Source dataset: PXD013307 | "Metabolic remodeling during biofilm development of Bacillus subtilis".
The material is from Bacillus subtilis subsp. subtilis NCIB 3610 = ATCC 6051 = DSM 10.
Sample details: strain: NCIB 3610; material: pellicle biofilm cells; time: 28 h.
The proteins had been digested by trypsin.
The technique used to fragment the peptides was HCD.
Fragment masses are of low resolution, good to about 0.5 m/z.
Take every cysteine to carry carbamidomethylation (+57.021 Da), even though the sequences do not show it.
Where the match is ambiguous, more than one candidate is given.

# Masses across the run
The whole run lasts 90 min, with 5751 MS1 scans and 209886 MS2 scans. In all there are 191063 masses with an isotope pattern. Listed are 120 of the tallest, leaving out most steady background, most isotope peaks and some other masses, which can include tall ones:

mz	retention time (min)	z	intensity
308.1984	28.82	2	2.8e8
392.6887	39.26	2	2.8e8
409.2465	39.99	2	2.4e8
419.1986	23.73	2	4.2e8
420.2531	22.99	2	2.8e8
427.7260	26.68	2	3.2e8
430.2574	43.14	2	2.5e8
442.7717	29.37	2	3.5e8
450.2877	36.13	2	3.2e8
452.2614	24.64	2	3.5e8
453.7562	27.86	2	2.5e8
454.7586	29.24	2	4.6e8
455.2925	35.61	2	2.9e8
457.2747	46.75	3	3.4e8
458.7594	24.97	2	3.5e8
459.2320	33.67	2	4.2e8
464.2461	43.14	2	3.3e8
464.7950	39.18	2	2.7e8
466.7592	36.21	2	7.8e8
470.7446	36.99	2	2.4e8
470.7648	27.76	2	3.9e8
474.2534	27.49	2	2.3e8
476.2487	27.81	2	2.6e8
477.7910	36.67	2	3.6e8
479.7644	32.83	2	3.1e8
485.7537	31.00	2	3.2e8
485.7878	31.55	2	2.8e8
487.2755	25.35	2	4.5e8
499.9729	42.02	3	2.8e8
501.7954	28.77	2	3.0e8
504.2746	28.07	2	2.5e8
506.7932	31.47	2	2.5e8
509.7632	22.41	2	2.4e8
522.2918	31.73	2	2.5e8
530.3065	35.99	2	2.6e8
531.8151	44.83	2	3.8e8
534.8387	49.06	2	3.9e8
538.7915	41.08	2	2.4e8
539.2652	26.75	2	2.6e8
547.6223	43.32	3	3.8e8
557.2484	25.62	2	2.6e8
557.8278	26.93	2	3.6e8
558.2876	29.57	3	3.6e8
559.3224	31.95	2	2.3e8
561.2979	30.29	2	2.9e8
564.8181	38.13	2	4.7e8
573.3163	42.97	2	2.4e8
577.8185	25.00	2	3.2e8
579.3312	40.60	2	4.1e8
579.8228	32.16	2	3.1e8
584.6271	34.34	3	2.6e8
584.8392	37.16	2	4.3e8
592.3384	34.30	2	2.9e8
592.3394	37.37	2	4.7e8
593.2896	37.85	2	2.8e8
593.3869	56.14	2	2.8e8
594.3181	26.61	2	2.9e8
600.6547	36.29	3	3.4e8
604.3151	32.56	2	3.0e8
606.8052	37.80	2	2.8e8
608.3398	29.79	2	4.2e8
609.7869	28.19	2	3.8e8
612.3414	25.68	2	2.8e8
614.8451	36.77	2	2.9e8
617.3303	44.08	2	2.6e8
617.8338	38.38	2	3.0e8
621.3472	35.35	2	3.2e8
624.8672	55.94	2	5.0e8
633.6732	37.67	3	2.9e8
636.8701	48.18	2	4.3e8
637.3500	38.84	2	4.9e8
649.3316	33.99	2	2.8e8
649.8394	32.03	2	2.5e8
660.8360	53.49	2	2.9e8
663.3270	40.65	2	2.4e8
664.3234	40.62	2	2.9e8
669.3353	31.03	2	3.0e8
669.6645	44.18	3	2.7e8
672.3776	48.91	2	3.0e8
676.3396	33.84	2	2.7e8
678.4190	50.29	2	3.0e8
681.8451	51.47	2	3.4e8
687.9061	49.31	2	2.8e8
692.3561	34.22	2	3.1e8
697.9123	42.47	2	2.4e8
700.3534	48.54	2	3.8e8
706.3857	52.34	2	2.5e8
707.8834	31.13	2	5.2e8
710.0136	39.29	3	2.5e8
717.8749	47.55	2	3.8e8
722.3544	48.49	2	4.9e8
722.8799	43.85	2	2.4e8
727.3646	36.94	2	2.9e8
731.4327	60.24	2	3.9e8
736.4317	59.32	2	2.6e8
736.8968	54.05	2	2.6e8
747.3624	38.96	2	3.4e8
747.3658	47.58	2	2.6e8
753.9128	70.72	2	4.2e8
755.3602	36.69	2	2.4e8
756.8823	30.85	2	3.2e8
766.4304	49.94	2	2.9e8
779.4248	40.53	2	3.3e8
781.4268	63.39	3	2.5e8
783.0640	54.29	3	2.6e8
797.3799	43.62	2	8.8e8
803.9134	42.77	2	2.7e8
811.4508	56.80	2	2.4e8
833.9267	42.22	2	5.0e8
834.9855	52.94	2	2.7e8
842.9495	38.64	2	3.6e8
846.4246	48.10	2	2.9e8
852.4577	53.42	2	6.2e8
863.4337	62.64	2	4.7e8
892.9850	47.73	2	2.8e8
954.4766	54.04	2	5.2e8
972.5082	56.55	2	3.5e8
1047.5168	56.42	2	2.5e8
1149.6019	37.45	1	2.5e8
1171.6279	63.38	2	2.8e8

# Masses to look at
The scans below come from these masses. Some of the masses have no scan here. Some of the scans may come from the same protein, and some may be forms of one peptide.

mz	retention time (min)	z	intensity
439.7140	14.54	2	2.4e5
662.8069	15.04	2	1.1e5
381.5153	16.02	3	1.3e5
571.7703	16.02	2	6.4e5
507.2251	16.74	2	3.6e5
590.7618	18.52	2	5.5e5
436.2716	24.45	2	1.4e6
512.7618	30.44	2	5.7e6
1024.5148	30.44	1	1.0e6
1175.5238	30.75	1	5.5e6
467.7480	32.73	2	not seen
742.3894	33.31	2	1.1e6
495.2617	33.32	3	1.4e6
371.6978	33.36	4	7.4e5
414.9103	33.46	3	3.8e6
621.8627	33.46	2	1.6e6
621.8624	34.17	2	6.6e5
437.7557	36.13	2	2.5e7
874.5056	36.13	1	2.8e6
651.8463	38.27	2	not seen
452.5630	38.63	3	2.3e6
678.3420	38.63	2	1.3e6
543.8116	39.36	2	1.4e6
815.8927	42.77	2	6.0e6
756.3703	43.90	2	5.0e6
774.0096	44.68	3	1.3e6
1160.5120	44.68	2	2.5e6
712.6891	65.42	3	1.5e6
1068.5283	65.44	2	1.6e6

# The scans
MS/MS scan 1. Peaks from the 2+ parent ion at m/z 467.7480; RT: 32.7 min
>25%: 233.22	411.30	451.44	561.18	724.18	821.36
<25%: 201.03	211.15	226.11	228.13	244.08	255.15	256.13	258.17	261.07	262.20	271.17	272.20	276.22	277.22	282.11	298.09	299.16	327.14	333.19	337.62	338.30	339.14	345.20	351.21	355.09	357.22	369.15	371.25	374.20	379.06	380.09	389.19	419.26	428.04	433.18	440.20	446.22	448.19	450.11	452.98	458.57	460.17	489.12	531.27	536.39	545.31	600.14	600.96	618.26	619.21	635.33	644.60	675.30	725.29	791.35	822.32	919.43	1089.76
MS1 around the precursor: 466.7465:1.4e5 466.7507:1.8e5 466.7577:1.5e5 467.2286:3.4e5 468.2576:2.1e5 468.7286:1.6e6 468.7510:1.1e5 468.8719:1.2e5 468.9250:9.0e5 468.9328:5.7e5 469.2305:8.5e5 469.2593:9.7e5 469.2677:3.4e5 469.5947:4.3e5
Leading candidate: LPYLDADK - 99%
Source protein: Carboxy-terminal processing protease CtpA (ctpA, O34666)
Fragment matches:
  411.30 y7^2
  724.18 y6
  561.18 y5
  821.36 y7
  333.19 y3
  211.15 b2
  448.19 y4
  244.08 y2-H2O
  725.29 y6 isotope
  374.20 b3
  822.32 y7 isotope

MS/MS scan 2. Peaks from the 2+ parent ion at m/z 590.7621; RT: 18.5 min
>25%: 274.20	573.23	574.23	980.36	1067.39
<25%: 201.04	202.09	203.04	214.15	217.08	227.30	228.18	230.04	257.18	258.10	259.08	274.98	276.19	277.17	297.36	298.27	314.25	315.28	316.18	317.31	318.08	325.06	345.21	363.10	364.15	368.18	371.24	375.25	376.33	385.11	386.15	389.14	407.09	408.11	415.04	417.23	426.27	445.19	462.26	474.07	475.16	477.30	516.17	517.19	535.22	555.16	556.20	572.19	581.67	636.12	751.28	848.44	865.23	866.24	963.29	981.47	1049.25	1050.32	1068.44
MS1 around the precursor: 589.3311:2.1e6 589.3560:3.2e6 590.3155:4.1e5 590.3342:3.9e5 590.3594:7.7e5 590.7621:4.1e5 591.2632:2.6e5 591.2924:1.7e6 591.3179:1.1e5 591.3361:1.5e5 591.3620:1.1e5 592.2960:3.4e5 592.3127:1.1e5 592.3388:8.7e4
Leading candidate: LSDNDTQMEK - 99%
Source protein: Carboxy-terminal processing protease CtpA (ctpA, O34666)
Fragment matches:
  1067.39 y9
  980.36 y8
  865.23 y7
  276.19 y2
  201.04 b2
  636.12 y5
  1068.44 y9 isotope
  407.09 y3
  981.47 y8 isotope
  1050.32 y9-NH3
  389.14 y3-H2O
  751.28 y6
  316.18 b3
  581.67 prec-H2O^2
  535.22 y4
  963.29 y8-NH3
  866.24 y7 isotope

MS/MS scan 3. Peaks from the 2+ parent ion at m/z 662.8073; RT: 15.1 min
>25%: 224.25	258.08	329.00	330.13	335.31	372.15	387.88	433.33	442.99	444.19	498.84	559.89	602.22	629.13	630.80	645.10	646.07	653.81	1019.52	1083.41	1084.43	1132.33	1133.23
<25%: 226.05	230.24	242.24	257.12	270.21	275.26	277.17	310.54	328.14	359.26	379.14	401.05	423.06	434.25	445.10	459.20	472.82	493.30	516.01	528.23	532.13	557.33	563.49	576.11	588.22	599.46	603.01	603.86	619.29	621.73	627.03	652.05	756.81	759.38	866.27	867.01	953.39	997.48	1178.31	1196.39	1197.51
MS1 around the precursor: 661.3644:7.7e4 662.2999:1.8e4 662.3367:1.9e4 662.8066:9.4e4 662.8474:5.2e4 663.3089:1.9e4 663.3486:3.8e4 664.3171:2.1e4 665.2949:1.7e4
Leading candidate: KLSDNDTQM[+15.9949]EK - 99%
Source protein: Carboxy-terminal processing protease CtpA (ctpA, O34666)
Fragment matches:
  653.81 prec-H2O^2
  1083.41 y9
  1084.43 y9 isotope
  224.25 b2-H2O
  329.00 b3
  444.19 b4
  498.84 y8^2
  423.06 y3
  242.24 b2
  1196.39 y10
  1178.31 b10
  1197.51 y10 isotope

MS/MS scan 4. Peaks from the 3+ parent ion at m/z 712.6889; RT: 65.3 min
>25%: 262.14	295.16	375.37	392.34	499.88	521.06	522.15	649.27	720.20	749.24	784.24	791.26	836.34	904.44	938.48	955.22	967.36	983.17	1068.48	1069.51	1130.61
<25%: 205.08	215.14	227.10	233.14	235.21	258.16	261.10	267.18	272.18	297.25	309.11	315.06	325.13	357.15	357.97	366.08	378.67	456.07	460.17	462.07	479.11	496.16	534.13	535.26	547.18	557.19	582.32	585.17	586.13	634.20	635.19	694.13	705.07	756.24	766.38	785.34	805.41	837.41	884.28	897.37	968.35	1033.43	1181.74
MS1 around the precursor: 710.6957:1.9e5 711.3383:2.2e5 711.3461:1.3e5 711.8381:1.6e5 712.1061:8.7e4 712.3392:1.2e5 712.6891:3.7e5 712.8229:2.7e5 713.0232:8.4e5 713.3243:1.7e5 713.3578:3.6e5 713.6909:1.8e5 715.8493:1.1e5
Leading candidate: GNPGGLMEQAITMSNLFIDK - 99%
Source protein: Carboxy-terminal processing protease CtpA (ctpA, O34666)
Fragment matches:
  1068.48 y9 or b11
  836.34 y7
  967.36 y8
  375.37 y3 or y6^2
  262.14 y2
  983.17 y18^2
  955.22 b10
  749.24 y6
  1181.74 y10
  585.17 b12^2
  837.41 y7 isotope
  479.11 b6-NH3
  968.35 y8 isotope
  694.13 b14^2
  496.16 b6
  357.15 y3-H2O
  366.08 b5-NH3
  884.28 b9
  756.24 b8

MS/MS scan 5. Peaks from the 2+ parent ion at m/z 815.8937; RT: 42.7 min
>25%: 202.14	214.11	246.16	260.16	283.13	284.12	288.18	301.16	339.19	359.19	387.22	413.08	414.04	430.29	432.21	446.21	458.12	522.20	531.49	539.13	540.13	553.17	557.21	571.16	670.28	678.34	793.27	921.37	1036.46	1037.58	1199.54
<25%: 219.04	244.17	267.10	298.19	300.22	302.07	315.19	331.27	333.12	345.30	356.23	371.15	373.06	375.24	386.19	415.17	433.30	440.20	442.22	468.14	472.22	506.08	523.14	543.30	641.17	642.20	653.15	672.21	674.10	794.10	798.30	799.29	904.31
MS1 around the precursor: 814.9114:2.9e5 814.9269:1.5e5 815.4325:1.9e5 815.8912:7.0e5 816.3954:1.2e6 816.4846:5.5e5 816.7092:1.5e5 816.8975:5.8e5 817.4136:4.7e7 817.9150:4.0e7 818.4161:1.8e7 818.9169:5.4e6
Leading candidate: VNSMYDQDFVSVVK - 99%
Source protein: Carboxy-terminal processing protease CtpA (ctpA, O34666)
Fragment matches:
  301.16 b3
  432.21 b4 or y4
  214.11 b2
  1199.54 y10
  283.13 b3-H2O
  1036.46 y9
  246.16 y2
  531.49 y5
  678.34 y6
  1037.58 y9 isotope
  921.37 y8
  345.30 y3

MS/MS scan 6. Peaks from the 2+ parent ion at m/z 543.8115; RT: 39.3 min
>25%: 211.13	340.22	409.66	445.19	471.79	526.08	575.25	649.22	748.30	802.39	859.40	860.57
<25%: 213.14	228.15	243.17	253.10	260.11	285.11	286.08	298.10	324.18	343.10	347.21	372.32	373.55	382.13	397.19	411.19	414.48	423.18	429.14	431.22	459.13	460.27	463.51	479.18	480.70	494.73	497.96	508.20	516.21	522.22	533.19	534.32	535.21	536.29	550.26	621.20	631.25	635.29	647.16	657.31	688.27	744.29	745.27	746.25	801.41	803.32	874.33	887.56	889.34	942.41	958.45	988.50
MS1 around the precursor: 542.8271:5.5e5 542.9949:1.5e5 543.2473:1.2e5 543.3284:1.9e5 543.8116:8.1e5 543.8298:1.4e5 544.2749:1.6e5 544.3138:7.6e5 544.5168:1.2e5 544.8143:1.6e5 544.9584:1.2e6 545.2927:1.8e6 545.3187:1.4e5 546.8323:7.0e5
Leading candidate: AGVGNIDLSIK - 99%
Source protein: Carboxy-terminal processing protease CtpA (ctpA, O34666)
Fragment matches:
  859.40 y8
  860.57 y8 isotope
  575.25 y5
  802.39 y7
  347.21 y3
  688.27 y6
  460.27 y4
  228.15 b3
  260.11 y2
  803.32 y7 isotope
  382.13 b5-NH3
  508.20 y10^2
  285.11 b4
  958.45 y9

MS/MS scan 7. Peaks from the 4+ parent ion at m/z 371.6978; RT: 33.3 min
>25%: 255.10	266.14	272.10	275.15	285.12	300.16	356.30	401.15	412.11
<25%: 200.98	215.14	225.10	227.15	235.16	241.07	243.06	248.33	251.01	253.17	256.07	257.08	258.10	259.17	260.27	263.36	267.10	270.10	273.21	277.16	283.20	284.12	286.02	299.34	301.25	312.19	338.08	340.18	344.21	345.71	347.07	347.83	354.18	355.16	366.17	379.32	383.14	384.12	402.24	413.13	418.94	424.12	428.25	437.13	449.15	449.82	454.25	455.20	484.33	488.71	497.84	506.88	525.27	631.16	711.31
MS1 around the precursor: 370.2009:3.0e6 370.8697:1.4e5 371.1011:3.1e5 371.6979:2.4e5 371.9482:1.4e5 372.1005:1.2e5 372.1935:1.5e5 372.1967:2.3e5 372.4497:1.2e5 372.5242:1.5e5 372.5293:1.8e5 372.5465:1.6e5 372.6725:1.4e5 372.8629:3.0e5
Leading candidate: WLTADGEWIHKK - 99%
Source protein: Carboxy-terminal processing protease CtpA (ctpA, O34666)
Fragment matches:
  356.30 y5^2
  412.11 y3
  272.10 a2
  300.16 b2
  401.15 b3
  275.15 y2
  449.15 y7^2
  525.27 y4
  383.14 b3-H2O
  711.31 y5
  506.88 y8^2
  402.24 b3 isotope
  413.13 y3 isotope

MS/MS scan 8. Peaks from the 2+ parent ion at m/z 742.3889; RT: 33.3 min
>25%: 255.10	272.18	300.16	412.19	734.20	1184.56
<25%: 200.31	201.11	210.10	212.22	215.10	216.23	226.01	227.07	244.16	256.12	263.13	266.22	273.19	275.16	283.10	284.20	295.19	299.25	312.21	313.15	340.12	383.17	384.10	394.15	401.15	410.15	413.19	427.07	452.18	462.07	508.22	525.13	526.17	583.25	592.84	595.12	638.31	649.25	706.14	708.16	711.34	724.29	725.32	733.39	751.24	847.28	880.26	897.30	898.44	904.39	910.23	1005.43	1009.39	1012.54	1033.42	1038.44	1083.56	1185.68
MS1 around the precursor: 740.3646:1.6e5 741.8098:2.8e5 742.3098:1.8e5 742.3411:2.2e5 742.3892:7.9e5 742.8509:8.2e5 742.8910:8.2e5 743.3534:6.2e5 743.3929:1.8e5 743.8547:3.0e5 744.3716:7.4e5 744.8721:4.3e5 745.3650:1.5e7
Same neutral mass as scan 7, in a different charge state and at about the same time. Recurring here: scan 7's b2, b3, y2, y3, y4 and y5.
Leading candidate: WLTADGEWIHKK - 99%
Source protein: Carboxy-terminal processing protease CtpA (ctpA, O34666)
Fragment matches:
  272.18 a2
  1184.56 y10
  412.19 y3
  734.20 prec-NH3^2
  300.16 b2
  897.30 y7
  1185.68 y10 isotope
  1012.54 y8
  401.15 b3
  1083.56 y9
  592.84 y10^2
  711.34 y5
  525.13 y4
  733.39 prec-H2O^2
  275.16 y2
  508.22 y4-NH3
  898.44 y7 isotope
  413.19 y3 isotope
  649.25 y11^2
  394.15 y3-H2O
  383.17 b3-H2O

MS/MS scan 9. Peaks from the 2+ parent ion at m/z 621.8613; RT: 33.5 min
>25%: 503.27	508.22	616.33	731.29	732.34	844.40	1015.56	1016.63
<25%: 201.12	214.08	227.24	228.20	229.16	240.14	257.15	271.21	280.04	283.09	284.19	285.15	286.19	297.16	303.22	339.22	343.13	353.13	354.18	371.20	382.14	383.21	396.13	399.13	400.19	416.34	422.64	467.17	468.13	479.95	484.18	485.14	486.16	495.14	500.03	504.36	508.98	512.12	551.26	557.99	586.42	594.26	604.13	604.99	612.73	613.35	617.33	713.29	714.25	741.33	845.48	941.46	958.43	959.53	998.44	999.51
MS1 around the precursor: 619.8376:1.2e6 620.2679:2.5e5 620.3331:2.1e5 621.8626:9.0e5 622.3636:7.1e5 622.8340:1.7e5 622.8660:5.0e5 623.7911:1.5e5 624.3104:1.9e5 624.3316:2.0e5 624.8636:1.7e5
Against scan 6, this peptide measures about 156.10 Da heavier. Shared peaks include that scan's b3 and b4. Shifted by that mass: scan 6's y2 to 416.34 (y3 here), y3 to 503.27 (y4 here), y4 to 616.33 (y5 here), y5 to 731.29 (y6 here), y6 to 844.40 (y7 here).
Leading candidate: AGVGNIDLSIKR - 99%
Source protein: Carboxy-terminal processing protease CtpA (ctpA, O34666)
Fragment matches:
  731.29 y6
  1015.56 y9
  616.33 y5
  844.40 y7
  1016.63 y9 isotope
  732.34 y6 isotope
  503.27 y4
  508.22 y9^2
  382.14 b5-NH3
  958.43 y8
  998.44 y9-NH3
  228.20 b3
  557.99 y10^2
  845.48 y7 isotope
  479.95 y8^2
  617.33 y5 isotope
  303.22 y2
  416.34 y3
  285.15 b4
  586.42 y11^2
  612.73 prec-H2O^2
  495.14 b6-NH3
  959.53 y8 isotope
  399.13 b5
  257.15 a4
  512.12 b6
  504.36 y4 isotope
  713.29 y6-H2O
  383.21 b5-NH3 isotope
  999.51 y9-NH3 isotope
  941.46 y8-NH3
  371.20 a5

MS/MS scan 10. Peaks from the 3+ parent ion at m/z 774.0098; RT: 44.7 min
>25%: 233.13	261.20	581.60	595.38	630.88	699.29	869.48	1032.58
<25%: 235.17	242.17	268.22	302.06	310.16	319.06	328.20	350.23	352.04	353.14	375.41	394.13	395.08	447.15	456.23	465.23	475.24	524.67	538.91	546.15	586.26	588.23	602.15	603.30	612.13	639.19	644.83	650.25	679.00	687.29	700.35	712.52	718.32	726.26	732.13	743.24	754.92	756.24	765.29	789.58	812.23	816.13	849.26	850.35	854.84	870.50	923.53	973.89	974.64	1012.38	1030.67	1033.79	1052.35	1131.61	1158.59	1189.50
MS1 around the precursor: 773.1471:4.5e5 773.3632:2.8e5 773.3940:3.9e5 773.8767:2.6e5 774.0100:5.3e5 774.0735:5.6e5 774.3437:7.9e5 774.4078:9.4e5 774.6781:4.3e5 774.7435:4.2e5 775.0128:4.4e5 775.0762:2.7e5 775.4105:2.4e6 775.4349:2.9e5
Leading candidate: GMIQSLDDPYSTYMDQEQAK - 90%
Source protein: Carboxy-terminal processing protease CtpA (ctpA, O34666)
Fragment matches:
  595.38 b11-H2O^2
  849.26 y7
  718.32 y6
  1012.38 y8
  923.53 b16^2
  603.30 y5
  586.26 y5-NH3
  328.20 y3-H2O
  475.24 y4
  302.06 b3
  1189.50 b11-H2O

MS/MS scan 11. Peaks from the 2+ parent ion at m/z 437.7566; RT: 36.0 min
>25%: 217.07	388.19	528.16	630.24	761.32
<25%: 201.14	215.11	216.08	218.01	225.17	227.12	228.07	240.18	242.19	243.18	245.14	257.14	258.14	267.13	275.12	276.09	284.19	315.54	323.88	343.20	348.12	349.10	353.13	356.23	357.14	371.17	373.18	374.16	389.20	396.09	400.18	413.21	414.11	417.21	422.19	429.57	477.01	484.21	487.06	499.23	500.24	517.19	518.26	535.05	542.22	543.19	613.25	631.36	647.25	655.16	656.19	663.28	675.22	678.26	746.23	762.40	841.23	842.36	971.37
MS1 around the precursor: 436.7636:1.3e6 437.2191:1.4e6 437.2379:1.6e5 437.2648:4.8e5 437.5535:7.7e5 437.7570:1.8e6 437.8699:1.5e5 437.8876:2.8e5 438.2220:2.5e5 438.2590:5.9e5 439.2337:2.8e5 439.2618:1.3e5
Leading candidate: LMIELQK - 90%
Source protein: Carboxy-terminal processing protease CtpA (ctpA, O34666)
Fragment matches:
  630.24 y5
  217.07 a2
  761.32 y6
  388.19 y3
  245.14 b2
  517.19 y4
  631.36 y5 isotope
  275.12 y2
  258.14 y2-NH3
  227.12 b2-H2O
  762.40 y6 isotope
  257.14 y2-H2O
  500.24 y4-NH3
  499.23 y4-H2O
  371.17 y3-NH3
  518.26 y4 isotope
  389.20 y3 isotope
  487.06 b4
  613.25 y5-NH3

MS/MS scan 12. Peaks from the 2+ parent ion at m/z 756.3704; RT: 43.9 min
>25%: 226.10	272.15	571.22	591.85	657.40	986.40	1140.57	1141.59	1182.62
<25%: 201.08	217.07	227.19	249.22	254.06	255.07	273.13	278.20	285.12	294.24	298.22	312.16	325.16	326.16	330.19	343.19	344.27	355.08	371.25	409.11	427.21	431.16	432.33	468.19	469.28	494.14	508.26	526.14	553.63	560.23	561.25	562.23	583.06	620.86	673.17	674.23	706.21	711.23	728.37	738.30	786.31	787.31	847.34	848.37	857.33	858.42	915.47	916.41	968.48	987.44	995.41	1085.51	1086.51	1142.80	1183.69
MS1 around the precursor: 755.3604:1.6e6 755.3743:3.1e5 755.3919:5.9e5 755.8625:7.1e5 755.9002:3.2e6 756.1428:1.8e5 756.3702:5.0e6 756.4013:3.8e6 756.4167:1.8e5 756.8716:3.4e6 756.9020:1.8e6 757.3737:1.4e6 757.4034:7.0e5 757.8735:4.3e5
Leading candidate: DTIPVETVYSEMK - 99%
Source protein: Carboxy-terminal processing protease CtpA (ctpA, O34666)
Fragment matches:
  1182.62 y10
  591.85 y10^2
  986.40 y8
  657.40 y5
  1183.69 y10 isotope
  312.16 b3-H2O
  217.07 b2
  857.33 y7
  728.37 a7
  494.14 y4
  1085.51 y9
  858.42 y7 isotope
  427.21 b4
  278.20 y2
  987.44 y8 isotope
  508.26 b5-H2O
  968.48 y8-H2O
  409.11 b4-H2O
  526.14 b5
  330.19 b3
  1086.51 y9 isotope

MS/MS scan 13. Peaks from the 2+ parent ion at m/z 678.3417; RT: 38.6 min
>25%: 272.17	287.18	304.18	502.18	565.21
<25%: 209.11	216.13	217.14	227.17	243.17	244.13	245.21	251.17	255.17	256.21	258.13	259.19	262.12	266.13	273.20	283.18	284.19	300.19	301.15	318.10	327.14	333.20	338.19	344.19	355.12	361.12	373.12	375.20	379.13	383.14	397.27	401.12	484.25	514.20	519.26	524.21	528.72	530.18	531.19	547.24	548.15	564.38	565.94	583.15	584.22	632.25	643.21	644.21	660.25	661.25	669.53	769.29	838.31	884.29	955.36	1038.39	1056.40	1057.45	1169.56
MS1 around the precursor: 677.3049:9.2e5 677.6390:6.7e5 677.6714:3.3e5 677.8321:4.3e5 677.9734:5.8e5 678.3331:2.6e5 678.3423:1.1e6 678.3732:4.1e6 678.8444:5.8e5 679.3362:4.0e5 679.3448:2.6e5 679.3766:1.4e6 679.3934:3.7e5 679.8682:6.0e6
Against scan 7, the neutral mass is about 128.09 Da lighter. The peaks in common include that scan's b2 and b3. Moved by the same mass: scan 7's y3 to 284.19 (y2 here), y4 to 397.27 (y3 here), y5 to 583.15 (y4 here).
Leading candidate: WLTADGEWIHK - 99%
Source protein: Carboxy-terminal processing protease CtpA (ctpA, O34666)
Fragment matches:
  565.21 y4-H2O
  272.17 a2
  1056.40 y9
  284.19 y2
  1057.45 y9 isotope
  300.19 b2
  266.13 y2-H2O
  401.12 b3
  769.29 y6
  884.29 y7
  955.36 y8
  644.21 b6
  379.13 y3-H2O
  397.27 y3
  1169.56 y10
  383.14 b3-H2O
  1038.39 y9-H2O
  583.15 y4
  528.72 y9^2
  373.12 a3

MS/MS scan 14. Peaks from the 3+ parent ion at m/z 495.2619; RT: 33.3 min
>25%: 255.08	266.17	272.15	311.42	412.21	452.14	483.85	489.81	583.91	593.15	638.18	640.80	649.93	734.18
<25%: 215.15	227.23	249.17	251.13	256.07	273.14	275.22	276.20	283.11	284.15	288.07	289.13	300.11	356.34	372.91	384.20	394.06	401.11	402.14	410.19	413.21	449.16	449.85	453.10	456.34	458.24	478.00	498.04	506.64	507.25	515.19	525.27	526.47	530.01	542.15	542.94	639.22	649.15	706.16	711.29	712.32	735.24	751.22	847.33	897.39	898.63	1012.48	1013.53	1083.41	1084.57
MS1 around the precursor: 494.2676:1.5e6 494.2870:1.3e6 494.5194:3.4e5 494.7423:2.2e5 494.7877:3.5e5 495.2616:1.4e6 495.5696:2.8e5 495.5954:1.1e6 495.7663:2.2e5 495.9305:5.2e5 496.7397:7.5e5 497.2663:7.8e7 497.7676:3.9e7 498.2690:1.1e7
Same neutral mass as scan 8, at another charge and at about the same time. Recurring here: scan 8's b3, y2, y3, y4, y5, y7, y8 and y10^2.
Leading candidate: WLTADGEWIHKK - 99%
Source protein: Carboxy-terminal processing protease CtpA (ctpA, O34666)
Fragment matches:
  593.15 y10^2
  272.15 a2
  412.21 y3
  275.22 y2
  1012.48 y8
  711.29 y5
  525.27 y4
  1013.53 y8 isotope
  300.11 b2
  897.39 y7
  542.15 y9^2
  449.16 y7^2
  413.21 y3 isotope
  506.64 y8^2
  401.11 b3

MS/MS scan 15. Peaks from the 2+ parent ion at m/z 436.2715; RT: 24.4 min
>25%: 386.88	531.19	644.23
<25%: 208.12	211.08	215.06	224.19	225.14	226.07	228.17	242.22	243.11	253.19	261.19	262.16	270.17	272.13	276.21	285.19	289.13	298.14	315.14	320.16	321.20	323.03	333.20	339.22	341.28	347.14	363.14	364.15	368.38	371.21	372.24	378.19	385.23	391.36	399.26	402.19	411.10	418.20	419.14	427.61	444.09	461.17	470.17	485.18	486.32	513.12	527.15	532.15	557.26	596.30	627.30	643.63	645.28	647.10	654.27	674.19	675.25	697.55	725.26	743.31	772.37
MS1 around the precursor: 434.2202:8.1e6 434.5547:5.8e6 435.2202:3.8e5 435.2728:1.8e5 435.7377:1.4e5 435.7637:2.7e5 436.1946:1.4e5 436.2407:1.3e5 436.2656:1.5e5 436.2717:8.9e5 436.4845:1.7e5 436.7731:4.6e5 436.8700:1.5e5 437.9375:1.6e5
Leading candidate: VKLELNR - 99%
Source protein: Carboxy-terminal processing protease CtpA (ctpA, O34666)
Fragment matches:
  644.23 y5
  531.19 y4
  386.88 y6^2
  645.28 y5 isotope
  402.19 y3
  228.17 b2
  378.19 y6-H2O^2 or y6-NH3^2
  772.37 y6
  341.28 b3
  289.13 y2
  532.15 y4 isotope
  211.08 b2-NH3
  627.30 y5-NH3
  470.17 b4

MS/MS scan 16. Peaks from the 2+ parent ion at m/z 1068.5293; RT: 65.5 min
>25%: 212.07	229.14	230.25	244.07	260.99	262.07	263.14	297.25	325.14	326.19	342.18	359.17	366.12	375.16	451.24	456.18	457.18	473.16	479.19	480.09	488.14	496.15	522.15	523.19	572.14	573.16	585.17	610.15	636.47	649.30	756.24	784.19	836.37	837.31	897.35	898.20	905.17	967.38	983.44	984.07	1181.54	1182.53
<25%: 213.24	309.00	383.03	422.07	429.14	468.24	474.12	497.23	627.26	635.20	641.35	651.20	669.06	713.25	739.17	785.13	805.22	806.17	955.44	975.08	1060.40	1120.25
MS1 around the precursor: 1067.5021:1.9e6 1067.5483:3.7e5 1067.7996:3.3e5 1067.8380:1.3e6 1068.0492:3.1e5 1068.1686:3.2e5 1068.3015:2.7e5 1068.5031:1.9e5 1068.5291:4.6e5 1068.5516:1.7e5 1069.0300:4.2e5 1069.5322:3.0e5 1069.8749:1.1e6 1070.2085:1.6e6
Same neutral mass as scan 4, at another charge and at about the same time. Shared peaks include scan 4's b6, b8, b10, y2, y7, y8, y10 and y18^2.
Leading candidate: GNPGGLMEQAITMSNLFIDK - 99%
Source protein: Carboxy-terminal processing protease CtpA (ctpA, O34666)
Fragment matches:
  983.44 y18^2
  262.07 y2
  375.16 y3
  522.15 y4
  479.19 b6-NH3
  366.12 b5-NH3
  496.15 b6
  1181.54 y10
  836.37 y7
  756.24 b8
  967.38 y8
  739.17 b8-NH3
  955.44 b10
  627.26 b7
  635.20 y5
  309.00 b4-NH3
  383.03 b5
  468.24 a6

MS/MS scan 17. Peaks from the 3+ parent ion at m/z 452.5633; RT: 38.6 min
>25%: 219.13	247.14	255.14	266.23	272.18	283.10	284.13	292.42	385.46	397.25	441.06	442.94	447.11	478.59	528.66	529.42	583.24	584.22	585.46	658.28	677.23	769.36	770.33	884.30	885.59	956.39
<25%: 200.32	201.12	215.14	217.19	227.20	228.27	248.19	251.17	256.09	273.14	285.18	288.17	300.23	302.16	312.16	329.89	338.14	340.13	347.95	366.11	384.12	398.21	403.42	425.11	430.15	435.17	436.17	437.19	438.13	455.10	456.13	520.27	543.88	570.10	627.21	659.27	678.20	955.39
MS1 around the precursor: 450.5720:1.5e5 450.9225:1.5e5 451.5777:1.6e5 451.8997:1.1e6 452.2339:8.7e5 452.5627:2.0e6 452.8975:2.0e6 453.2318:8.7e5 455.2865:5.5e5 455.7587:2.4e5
Same neutral mass as scan 13, in a different charge state and at about the same time. The peaks in common include that scan's b2, y2, y3, y4, y6, y7, y8 and y9^2.
Leading candidate: WLTADGEWIHK - 99%
Source protein: Carboxy-terminal processing protease CtpA (ctpA, O34666)
Fragment matches:
  284.13 y2
  272.18 a2
  583.24 y4
  385.46 y6^2
  884.30 y7
  397.25 y3
  478.59 y8^2
  442.94 y7^2
  769.36 y6
  528.66 y9^2
  955.39 y8
  300.23 b2
  398.21 y3 isotope

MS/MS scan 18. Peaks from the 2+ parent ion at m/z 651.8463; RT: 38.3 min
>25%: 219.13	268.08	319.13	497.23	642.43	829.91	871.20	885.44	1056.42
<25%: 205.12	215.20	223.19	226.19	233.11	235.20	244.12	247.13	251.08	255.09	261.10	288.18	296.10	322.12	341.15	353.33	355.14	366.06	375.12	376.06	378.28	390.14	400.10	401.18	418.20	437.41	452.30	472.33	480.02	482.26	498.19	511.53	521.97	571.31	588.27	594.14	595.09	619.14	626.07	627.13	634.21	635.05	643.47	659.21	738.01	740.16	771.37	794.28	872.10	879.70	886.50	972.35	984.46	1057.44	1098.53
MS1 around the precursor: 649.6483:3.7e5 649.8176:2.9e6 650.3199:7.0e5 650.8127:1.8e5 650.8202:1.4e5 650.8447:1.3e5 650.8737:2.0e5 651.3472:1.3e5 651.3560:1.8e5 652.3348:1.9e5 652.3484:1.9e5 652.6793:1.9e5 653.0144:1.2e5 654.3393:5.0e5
Leading candidate: GM[+15.9949]NVNEAVALIR - 99%
Source protein: Carboxy-terminal processing protease CtpA (ctpA, O34666)
Fragment matches:
  885.44 y8
  642.43 y6
  319.13 b3
  472.33 y4
  771.37 y7
  1098.53 y10
  205.12 b2
  886.50 y8 isotope
  984.46 y9
  400.10 b4-H2O
  390.14 a4
  571.31 y5
  288.18 y2
  418.20 b4

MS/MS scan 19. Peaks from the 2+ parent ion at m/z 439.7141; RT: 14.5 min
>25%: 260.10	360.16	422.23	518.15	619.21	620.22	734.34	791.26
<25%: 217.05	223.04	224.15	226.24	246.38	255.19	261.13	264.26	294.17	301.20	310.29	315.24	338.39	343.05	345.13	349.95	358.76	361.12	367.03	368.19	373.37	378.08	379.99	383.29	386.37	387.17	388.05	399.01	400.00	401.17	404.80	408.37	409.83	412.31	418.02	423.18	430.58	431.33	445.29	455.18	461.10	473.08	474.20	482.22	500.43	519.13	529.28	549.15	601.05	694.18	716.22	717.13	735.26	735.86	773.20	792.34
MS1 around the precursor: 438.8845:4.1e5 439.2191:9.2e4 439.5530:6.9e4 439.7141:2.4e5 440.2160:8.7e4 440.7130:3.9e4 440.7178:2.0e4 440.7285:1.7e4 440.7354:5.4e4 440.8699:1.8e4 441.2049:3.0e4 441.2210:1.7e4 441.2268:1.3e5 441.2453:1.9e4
Leading candidate: SGDTGTNVK - 99%
Source protein: Carboxy-terminal processing protease CtpA (ctpA, O34666)
Fragment matches:
  619.21 y6
  518.15 y5
  734.34 y7
  260.10 b3
  791.26 y8
  360.16 y3
  620.22 y6 isotope
  430.58 prec-H2O^2
  461.10 y4
  343.05 b4-H2O or y3-NH3
  418.02 b5
  735.26 y7 isotope
  792.34 y8 isotope

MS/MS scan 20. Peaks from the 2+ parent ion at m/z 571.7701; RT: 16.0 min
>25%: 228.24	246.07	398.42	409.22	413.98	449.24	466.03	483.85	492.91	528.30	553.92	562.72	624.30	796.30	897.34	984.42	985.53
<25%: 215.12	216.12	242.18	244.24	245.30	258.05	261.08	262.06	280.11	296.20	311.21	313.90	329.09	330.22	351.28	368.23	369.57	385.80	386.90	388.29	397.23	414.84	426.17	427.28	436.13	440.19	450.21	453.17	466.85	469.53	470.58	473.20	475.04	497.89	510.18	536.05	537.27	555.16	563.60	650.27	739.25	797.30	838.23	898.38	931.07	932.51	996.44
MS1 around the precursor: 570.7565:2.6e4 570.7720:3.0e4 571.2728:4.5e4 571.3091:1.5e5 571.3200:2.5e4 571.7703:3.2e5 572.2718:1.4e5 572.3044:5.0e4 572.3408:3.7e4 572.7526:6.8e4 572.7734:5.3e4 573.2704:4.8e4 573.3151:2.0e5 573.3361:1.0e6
Leading candidate: SASTGDSKFDK - 99%
Source protein: Carboxy-terminal processing protease CtpA (ctpA, O34666)
Fragment matches:
  796.30 y7
  984.42 y9
  492.91 y9^2
  897.34 y8
  449.24 y8^2
  409.22 y3
  562.72 prec-H2O^2
  246.07 b3
  528.30 y10^2
  624.30 y5
  985.53 y9 isotope
  329.09 b4-H2O
  797.30 y7 isotope
  262.06 y2
  898.38 y8 isotope
  739.25 y6
  537.27 y4
  996.44 b10

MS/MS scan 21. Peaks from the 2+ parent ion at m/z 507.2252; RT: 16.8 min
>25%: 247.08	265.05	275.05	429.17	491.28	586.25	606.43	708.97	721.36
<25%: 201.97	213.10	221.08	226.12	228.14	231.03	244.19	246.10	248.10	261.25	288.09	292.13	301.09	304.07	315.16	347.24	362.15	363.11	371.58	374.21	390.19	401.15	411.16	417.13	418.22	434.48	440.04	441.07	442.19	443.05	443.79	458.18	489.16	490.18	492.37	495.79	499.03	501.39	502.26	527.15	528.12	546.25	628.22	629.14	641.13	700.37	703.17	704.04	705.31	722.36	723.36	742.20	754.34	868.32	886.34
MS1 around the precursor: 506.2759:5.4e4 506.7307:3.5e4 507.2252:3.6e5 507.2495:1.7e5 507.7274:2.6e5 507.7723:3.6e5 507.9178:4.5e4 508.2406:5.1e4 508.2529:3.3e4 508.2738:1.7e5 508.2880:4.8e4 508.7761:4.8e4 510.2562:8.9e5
Leading candidate: EYDDGSTVK - 99%
Source protein: Carboxy-terminal processing protease CtpA (ctpA, O34666)
Fragment matches:
  721.36 y7
  491.28 y5
  606.43 y6
  265.05 a2
  275.05 b2-H2O
  722.36 y7 isotope
  434.48 y4
  492.37 y5 isotope
  246.10 y2
  390.19 b3-H2O
  347.24 y3
  228.14 y2-H2O

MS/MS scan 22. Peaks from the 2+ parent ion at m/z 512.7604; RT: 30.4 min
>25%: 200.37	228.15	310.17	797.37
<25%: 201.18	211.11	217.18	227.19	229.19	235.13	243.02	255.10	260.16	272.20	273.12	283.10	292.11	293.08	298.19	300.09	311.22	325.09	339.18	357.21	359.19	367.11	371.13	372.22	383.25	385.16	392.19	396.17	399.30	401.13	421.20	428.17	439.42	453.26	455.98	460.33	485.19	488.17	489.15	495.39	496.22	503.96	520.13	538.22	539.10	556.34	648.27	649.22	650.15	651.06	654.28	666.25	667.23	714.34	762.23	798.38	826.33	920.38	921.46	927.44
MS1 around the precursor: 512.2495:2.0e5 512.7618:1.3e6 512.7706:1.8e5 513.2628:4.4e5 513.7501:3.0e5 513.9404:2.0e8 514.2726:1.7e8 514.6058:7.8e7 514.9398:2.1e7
Leading candidate: NIMQVEYK - 99%
Source protein: Carboxy-terminal processing protease CtpA (ctpA, O34666)
Fragment matches:
  797.37 y6
  200.37 a2
  228.15 b2
  310.17 y2
  798.38 y6 isotope
  538.22 y4
  666.25 y5
  421.20 y3-H2O
  359.19 b3
  649.22 y5-NH3
  648.27 y5-H2O
  539.10 y4 isotope
  667.23 y5 isotope
  292.11 y2-H2O
  211.11 b2-NH3
  650.15 y5-NH3 isotope

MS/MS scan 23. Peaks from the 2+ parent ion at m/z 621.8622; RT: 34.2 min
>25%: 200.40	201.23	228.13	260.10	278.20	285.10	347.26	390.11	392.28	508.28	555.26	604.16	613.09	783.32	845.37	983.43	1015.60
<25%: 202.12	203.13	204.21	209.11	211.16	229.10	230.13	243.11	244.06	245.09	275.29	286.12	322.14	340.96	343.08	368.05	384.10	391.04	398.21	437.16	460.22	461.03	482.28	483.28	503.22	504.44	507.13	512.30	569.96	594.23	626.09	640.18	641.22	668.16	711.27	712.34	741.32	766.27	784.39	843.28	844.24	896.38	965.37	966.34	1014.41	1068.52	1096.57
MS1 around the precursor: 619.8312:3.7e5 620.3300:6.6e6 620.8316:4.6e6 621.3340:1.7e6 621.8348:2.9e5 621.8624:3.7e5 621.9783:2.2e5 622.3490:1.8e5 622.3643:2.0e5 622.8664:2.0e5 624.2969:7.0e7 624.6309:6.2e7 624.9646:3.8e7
Compared with scan 6, the neutral mass is about 156.10 Da heavier. Shared peaks include scan 6's y2, y3, y4 and y10^2. Shifted by that mass: that scan's b3 to 384.10 (b4 here), y8 to 1015.60 (y10 here).
Leading candidate: RAGVGNIDLSIK - 99%
Source protein: Carboxy-terminal processing protease CtpA (ctpA, O34666)
Fragment matches:
  783.32 b8
  1015.60 y10
  228.13 b2
  613.09 prec-H2O^2
  983.43 b10
  508.28 y10^2
  285.10 b3
  278.20 b6^2
  555.26 b6
  260.10 y2
  347.26 y3
  460.22 y4
  1068.52 y11-H2O or a11
  965.37 b10-H2O
  1096.57 b11
  766.27 b8-NH3
  896.38 b9
  966.34 b10-H2O isotope
  384.10 b4
  243.11 y2-NH3

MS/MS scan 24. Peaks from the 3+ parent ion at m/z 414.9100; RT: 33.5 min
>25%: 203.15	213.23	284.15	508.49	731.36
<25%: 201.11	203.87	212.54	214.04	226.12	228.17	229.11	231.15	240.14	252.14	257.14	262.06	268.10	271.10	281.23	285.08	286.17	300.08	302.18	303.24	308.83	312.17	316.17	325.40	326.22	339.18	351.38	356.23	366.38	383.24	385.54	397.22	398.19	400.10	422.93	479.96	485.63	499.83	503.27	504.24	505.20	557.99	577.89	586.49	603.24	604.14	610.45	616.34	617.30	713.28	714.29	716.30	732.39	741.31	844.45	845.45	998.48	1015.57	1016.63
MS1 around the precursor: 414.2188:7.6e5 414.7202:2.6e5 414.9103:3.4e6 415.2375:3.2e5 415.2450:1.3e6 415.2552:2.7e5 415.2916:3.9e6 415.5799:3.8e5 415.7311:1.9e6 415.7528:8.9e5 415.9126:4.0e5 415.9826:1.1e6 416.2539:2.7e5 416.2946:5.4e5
Same neutral mass as scan 9, in a different charge state and at about the same time. Recurring here: scan 9's b3, y4, y5, y6, y7, y9 and y9^2.
Leading candidate: AGVGNIDLSIKR - 99%
Source protein: Carboxy-terminal processing protease CtpA (ctpA, O34666)
Fragment matches:
  508.49 y9^2
  731.36 y6
  503.27 y4
  616.34 y5
  732.39 y6 isotope
  422.93 y7^2
  308.83 y5^2
  844.45 y7
  1015.57 y9
  617.30 y5 isotope
  504.24 y4 isotope
  228.17 b3
  845.45 y7 isotope
  1016.63 y9 isotope

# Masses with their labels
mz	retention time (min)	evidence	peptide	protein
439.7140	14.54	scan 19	SGDTGTNVK	ctpA
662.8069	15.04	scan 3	KLSDNDTQM[+15.9949]EK	ctpA
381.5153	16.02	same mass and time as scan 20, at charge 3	SASTGDSKFDK	ctpA
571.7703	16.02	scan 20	SASTGDSKFDK	ctpA
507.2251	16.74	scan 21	EYDDGSTVK	ctpA
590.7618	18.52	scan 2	LSDNDTQMEK	ctpA
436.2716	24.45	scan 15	VKLELNR	ctpA
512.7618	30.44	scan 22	NIMQVEYK	ctpA
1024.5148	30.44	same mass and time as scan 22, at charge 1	NIMQVEYK	ctpA
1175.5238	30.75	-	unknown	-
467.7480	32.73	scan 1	LPYLDADK	ctpA
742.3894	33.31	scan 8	WLTADGEWIHKK	ctpA
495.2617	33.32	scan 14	WLTADGEWIHKK	ctpA
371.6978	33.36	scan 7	WLTADGEWIHKK	ctpA
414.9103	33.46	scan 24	AGVGNIDLSIKR	ctpA
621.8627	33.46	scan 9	AGVGNIDLSIKR	ctpA
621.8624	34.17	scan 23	RAGVGNIDLSIK	ctpA
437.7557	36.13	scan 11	LMIELQK	ctpA
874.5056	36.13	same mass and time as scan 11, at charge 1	LMIELQK	ctpA
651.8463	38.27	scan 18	GM[+15.9949]NVNEAVALIR	ctpA
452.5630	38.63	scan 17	WLTADGEWIHK	ctpA
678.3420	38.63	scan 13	WLTADGEWIHK	ctpA
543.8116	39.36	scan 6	AGVGNIDLSIK	ctpA
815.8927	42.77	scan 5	VNSMYDQDFVSVVK	ctpA
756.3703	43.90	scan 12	DTIPVETVYSEMK	ctpA
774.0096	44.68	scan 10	GMIQSLDDPYSTYMDQEQAK	ctpA
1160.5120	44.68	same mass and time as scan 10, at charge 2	GMIQSLDDPYSTYMDQEQAK	ctpA
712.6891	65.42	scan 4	GNPGGLMEQAITMSNLFIDK	ctpA
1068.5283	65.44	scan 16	GNPGGLMEQAITMSNLFIDK	ctpA

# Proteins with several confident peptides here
- Scans 1, 2, 3, 4, 5, 6, 7, 8, 9, 10, 11, 12, 13, 14, 15, 16, 17, 18, 19, 20, 21, 22, 23 and 24: 19 peptides of Carboxy-terminal processing protease CtpA (ctpA, O34666). These scans cover residues 36-46, 74-93, 149-160, 167-198, 239-258, 261-268, 330-338, 344-355, 371-378, 382-390, 405-418 and 440-457 of its 466 residues.